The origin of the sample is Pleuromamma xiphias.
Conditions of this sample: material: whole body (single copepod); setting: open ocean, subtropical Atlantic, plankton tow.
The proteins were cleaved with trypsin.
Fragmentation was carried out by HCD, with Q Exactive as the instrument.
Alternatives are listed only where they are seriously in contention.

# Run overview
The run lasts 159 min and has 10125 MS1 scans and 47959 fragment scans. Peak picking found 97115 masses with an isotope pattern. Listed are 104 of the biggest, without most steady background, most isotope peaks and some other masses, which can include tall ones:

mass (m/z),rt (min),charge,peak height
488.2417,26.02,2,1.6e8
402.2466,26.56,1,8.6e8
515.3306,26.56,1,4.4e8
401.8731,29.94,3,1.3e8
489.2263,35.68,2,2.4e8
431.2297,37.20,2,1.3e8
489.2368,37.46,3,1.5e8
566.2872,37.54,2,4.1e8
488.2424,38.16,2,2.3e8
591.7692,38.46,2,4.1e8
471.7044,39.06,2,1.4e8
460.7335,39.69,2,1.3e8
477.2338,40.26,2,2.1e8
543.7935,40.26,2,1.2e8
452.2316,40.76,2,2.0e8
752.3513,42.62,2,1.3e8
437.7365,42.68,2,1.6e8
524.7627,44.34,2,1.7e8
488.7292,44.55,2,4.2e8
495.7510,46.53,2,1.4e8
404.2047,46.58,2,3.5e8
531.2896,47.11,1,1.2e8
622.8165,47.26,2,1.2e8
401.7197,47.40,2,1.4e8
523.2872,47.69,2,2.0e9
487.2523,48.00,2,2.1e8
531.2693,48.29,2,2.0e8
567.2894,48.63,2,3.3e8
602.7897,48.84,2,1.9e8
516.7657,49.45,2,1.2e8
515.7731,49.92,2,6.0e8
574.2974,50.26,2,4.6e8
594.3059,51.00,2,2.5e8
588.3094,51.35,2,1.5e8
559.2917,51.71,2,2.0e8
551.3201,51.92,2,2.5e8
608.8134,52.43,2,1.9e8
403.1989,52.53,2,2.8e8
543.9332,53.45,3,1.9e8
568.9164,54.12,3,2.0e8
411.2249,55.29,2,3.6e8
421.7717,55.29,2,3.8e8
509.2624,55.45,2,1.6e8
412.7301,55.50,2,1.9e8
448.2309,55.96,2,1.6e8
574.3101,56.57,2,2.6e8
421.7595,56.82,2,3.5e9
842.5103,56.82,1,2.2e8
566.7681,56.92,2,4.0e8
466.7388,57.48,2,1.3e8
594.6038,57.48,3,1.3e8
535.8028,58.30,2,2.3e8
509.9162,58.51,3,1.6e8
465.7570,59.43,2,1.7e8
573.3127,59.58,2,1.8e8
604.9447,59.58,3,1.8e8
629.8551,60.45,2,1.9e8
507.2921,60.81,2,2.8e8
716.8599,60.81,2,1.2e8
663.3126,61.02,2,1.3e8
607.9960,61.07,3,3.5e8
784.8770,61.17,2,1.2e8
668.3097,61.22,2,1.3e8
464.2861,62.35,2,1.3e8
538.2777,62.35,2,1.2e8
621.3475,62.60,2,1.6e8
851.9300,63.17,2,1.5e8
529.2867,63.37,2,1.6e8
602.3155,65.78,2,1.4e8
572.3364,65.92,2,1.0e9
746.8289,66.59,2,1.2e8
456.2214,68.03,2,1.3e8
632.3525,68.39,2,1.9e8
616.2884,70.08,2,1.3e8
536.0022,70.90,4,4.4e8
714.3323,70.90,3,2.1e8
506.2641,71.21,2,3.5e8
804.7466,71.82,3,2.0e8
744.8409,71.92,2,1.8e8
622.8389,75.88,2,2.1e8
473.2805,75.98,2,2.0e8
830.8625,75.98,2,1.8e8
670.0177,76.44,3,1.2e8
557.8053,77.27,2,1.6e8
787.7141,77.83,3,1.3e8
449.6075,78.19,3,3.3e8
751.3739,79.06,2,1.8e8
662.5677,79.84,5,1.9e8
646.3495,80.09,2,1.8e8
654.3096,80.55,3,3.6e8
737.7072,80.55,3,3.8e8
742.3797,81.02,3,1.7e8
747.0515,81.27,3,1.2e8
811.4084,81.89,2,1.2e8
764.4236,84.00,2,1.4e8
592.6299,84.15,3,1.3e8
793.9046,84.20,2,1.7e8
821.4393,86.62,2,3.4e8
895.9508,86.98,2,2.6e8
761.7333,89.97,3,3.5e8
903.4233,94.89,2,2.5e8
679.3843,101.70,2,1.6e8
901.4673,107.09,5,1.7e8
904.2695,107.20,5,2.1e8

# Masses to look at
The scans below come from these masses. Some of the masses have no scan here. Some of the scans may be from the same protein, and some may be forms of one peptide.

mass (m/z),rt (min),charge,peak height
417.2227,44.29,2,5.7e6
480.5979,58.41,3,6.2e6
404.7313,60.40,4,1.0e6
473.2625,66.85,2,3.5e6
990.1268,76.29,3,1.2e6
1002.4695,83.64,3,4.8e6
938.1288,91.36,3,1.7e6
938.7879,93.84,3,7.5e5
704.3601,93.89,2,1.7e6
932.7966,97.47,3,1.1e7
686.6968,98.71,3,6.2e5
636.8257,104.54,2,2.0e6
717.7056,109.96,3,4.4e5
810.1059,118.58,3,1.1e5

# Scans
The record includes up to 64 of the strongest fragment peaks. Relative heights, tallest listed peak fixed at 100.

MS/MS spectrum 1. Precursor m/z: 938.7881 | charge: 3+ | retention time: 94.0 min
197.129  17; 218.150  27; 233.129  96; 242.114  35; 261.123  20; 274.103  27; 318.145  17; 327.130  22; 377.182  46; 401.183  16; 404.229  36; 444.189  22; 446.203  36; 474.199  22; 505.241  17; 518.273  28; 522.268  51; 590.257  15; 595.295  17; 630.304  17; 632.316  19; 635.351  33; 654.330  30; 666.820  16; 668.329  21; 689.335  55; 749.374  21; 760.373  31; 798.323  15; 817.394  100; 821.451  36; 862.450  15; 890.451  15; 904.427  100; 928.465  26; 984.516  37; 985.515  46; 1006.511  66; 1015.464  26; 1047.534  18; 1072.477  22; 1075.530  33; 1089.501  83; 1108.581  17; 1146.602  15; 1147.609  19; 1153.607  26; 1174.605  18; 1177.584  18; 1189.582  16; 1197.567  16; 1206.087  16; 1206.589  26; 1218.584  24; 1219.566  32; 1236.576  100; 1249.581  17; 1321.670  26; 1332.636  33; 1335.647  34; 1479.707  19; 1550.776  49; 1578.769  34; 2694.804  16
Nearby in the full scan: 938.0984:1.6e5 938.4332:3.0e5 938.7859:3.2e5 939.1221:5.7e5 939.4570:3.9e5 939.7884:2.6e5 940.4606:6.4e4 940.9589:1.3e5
Proposed peptides:
- FVSSSSSGAYGGGYGGVLTASDGLLAGNEK(+6) [50%]
- something else [50%]
Peak labels:
404.229: y8^2
1197.567: y26^2

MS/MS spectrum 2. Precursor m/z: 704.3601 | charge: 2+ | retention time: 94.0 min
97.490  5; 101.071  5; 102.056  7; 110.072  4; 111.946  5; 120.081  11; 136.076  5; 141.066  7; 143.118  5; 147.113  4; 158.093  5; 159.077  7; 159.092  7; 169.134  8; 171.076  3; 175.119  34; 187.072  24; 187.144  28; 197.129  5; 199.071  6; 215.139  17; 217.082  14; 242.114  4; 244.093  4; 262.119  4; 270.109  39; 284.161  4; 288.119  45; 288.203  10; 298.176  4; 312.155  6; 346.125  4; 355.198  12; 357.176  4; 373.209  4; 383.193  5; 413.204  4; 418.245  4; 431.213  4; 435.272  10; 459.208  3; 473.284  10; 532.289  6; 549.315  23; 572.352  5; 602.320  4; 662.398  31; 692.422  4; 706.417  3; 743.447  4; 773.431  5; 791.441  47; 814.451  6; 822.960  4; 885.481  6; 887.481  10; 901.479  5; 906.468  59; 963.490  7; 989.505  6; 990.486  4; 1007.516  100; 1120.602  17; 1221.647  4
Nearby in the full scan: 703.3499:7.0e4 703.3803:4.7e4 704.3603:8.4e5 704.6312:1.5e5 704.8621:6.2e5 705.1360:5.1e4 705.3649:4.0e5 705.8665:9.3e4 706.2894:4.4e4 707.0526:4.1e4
Proposed peptides:
- ADTLTDEINFLR [99%]
Peak labels:
102.056: imm(E)
120.081: imm(F)
158.093: y1-NH3
159.077: a2
175.119: y1
187.072: b2
187.144: internal-TL-CO
197.129: internal-TL-H2O
199.071: internal-DT-H2O
215.139: internal-TL
217.082: internal-DT
262.119: internal-NF
270.109: b3-H2O
288.119: b3
288.203: y2
346.125: internal-TDE
357.176: internal-EIN
383.193: b4-H2O
418.245: y3-NH3
431.213: internal-DTLT
435.272: y3
459.208: internal-LTDE
532.289: y4-NH3
549.315: y4
602.320: y10-H2O^2
662.398: y5
773.431: y6-H2O
791.441: y6
906.468: y7
989.505: y8-H2O
990.486: y8-NH3
1007.516: y8
1120.602: y9
1221.647: y10

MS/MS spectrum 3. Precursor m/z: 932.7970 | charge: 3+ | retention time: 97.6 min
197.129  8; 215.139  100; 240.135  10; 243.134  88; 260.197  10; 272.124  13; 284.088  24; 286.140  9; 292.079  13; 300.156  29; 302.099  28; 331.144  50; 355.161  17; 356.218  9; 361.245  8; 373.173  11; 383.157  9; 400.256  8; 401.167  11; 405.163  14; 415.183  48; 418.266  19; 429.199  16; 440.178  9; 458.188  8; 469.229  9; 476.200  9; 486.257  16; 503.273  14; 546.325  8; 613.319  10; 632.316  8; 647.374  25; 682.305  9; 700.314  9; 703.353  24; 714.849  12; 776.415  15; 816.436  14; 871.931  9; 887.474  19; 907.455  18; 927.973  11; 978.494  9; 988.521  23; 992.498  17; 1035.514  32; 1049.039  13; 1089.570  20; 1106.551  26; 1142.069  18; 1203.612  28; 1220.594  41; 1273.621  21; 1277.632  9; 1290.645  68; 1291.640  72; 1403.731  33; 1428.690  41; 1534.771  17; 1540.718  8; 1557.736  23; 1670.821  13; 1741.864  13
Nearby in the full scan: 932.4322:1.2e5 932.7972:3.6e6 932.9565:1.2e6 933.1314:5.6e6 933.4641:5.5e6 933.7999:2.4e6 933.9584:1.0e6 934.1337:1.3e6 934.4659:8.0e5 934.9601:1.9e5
Proposed peptides: none found

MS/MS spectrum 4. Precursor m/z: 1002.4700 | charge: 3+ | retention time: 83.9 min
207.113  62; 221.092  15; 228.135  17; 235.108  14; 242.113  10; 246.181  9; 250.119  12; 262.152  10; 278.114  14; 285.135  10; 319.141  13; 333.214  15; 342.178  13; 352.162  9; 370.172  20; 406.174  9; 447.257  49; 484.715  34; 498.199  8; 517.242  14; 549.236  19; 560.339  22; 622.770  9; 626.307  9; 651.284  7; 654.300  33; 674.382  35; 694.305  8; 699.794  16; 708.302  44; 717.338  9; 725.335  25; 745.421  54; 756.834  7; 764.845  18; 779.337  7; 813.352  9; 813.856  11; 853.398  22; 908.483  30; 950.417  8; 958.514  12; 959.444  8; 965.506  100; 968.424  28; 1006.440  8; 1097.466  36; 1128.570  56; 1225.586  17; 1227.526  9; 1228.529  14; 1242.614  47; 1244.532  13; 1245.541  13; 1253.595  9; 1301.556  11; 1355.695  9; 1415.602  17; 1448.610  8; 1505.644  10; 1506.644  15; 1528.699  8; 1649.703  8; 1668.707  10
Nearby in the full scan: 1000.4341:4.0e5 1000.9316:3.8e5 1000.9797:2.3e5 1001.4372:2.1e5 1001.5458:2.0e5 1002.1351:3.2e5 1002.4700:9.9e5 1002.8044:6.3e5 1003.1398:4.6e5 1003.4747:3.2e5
Proposed peptides: unknown

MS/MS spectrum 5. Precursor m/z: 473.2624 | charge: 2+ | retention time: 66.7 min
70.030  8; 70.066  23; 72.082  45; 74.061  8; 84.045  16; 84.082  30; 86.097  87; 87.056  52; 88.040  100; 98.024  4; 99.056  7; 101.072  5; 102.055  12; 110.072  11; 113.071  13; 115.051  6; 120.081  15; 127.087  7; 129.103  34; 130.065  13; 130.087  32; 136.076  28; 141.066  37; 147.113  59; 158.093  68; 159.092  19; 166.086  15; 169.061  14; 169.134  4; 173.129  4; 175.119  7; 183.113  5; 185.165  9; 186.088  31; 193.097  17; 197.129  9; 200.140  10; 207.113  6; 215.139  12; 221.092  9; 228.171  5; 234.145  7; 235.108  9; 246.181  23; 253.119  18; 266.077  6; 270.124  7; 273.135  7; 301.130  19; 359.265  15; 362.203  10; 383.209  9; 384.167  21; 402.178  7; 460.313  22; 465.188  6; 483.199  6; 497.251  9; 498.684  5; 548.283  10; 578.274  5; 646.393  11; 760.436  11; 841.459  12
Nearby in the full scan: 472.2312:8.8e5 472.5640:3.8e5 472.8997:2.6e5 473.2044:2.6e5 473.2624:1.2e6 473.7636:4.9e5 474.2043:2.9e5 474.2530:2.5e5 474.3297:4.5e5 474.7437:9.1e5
Proposed peptides: no reliable match

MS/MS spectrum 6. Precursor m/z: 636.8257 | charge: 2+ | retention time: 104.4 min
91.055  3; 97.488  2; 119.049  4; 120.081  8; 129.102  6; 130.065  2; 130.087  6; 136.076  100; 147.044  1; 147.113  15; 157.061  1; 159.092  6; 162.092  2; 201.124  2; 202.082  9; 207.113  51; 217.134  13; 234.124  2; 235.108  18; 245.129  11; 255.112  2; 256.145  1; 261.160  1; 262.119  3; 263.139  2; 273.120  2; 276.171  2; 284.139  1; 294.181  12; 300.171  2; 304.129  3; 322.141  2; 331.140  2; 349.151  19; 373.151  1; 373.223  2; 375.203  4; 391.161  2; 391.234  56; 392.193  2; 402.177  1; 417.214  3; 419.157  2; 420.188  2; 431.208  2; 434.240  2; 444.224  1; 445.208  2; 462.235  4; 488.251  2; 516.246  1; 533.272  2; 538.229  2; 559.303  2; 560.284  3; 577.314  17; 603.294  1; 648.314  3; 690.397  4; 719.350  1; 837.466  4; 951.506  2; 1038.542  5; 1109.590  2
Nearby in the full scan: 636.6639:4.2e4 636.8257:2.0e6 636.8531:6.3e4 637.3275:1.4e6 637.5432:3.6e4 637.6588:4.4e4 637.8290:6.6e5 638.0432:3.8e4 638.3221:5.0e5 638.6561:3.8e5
Proposed peptides: not identified

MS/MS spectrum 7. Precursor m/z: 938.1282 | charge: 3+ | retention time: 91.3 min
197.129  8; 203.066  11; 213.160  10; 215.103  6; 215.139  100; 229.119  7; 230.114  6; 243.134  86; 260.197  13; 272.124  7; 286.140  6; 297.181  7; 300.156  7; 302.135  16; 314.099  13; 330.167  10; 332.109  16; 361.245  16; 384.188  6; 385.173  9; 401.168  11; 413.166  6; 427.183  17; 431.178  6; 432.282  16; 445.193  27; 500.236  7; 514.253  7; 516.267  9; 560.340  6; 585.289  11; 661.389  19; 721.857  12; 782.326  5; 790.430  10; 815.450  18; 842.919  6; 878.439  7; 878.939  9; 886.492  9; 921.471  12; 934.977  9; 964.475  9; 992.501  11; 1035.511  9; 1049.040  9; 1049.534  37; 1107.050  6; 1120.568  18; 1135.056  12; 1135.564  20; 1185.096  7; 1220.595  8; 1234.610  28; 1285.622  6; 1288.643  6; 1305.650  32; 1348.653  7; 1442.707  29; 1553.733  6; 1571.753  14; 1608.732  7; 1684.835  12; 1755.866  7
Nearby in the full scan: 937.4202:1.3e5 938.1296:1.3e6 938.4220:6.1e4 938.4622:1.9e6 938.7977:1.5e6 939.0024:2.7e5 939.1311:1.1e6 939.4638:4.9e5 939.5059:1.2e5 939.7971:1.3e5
Proposed peptides: unknown

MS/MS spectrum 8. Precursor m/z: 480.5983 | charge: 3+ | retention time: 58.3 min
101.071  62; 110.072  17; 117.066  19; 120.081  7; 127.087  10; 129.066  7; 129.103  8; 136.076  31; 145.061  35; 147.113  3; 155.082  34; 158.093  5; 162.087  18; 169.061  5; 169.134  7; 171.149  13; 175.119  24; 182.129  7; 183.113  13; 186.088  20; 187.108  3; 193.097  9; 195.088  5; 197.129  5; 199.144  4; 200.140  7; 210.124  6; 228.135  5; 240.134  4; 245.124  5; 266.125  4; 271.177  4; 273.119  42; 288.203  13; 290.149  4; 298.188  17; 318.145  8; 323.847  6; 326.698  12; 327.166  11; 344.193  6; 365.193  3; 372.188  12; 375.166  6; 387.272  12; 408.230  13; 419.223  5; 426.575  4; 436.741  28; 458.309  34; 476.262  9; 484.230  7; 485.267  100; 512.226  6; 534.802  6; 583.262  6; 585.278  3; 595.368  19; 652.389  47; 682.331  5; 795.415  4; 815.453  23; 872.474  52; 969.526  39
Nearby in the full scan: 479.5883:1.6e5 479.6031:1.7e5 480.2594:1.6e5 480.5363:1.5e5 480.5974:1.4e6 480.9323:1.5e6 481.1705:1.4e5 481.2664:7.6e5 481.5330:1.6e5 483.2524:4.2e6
Proposed peptides: unknown

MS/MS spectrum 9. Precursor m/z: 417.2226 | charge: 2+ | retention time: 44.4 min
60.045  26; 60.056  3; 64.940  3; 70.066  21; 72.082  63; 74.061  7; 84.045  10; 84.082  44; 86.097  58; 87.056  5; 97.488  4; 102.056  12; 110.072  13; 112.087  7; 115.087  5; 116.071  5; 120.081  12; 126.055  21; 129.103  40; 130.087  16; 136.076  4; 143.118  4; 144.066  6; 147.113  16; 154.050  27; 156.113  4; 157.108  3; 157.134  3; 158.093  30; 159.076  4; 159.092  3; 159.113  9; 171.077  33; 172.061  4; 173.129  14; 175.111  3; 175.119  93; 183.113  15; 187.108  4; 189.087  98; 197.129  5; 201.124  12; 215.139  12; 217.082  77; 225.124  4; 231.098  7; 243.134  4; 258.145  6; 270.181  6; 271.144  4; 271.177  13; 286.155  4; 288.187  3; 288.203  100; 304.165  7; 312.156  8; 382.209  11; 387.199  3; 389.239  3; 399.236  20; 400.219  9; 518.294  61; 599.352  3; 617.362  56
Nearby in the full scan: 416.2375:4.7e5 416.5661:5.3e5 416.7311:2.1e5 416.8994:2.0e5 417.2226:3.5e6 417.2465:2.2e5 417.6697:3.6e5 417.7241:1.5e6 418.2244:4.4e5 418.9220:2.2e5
Proposed peptides: unknown

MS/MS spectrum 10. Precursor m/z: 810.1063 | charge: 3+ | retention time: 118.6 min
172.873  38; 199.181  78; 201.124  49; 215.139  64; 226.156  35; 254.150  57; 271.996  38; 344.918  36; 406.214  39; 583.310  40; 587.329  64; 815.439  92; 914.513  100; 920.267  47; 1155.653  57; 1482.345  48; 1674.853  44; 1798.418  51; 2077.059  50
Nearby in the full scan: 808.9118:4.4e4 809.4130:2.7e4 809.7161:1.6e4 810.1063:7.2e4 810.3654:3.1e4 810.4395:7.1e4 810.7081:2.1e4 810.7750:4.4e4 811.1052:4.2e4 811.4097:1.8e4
Proposed peptides: unknown

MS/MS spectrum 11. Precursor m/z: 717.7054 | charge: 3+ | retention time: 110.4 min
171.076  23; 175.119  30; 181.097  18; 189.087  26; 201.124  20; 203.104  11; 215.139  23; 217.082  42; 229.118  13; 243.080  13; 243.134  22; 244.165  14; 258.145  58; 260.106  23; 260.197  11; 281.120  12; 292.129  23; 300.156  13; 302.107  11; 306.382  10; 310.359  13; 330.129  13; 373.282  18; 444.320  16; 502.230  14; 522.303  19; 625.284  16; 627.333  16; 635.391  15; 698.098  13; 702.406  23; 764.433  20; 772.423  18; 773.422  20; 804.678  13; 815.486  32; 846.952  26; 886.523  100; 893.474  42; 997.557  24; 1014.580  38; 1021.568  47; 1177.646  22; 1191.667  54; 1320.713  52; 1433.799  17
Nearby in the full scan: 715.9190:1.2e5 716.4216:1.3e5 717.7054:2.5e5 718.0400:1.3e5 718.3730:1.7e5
Proposed peptides: unknown

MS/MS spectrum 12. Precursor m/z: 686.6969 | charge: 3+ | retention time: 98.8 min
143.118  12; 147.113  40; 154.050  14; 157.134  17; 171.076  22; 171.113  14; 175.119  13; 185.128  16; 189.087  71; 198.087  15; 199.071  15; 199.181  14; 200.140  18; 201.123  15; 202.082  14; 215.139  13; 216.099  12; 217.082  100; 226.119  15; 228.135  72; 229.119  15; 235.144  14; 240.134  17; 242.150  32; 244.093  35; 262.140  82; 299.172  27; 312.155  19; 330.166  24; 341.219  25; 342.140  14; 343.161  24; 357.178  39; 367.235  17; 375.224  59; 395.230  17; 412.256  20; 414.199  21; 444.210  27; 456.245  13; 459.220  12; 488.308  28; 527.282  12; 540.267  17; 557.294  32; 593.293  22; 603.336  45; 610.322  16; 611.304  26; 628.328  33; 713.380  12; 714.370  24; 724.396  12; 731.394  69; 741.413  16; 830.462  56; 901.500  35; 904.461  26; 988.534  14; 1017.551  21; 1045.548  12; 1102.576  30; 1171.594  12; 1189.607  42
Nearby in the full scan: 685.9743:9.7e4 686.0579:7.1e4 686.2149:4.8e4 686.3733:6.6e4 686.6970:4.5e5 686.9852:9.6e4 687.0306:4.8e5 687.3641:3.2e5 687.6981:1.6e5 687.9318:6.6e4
Proposed peptides:
- TGNGSATTPIQVTIYHTYK(+6) [55%]
- something else [45%]
Peak labels:
299.172: y2-NH3
830.462: y6

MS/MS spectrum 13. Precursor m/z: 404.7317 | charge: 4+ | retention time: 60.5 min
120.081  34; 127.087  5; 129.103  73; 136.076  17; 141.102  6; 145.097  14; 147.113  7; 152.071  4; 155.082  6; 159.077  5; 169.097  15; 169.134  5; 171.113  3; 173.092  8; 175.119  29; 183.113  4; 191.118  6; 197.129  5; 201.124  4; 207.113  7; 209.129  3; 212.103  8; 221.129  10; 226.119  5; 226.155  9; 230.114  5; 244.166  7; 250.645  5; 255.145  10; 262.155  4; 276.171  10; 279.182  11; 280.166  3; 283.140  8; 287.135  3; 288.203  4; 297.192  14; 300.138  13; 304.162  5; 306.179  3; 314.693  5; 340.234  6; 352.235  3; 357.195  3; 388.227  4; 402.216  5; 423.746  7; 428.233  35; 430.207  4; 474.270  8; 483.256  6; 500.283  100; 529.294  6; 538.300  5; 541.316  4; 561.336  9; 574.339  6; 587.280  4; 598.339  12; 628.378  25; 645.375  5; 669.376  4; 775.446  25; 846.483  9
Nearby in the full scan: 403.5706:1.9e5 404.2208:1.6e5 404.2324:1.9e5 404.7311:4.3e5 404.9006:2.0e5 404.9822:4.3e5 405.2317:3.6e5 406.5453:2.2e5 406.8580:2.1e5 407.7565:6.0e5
Proposed peptides: none found

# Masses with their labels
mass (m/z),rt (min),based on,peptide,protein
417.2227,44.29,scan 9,unknown,-
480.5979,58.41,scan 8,unknown,-
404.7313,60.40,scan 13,unknown,-
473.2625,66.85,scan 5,unknown,-
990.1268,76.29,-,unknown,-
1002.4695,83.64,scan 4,unknown,-
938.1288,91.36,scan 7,unknown,-
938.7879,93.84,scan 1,FVSSSSSGAYGGGYGGVLTASDGLLAGNEK(+6) (uncertain),-
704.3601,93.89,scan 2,ADTLTDEINFLR,"KRT6B of Homo sapiens (or a close relative), a contaminant"
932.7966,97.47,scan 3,unknown,-
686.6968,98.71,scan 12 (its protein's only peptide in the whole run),TGNGSATTPIQVTIYHTYK(+6) (uncertain),"Protease 1 (P15636) of Achromobacter lyticus, a contaminant, if the peptide is right (rests on one peptide)"
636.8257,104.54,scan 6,unknown,-
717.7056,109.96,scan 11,unknown,-
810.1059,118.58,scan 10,unknown,-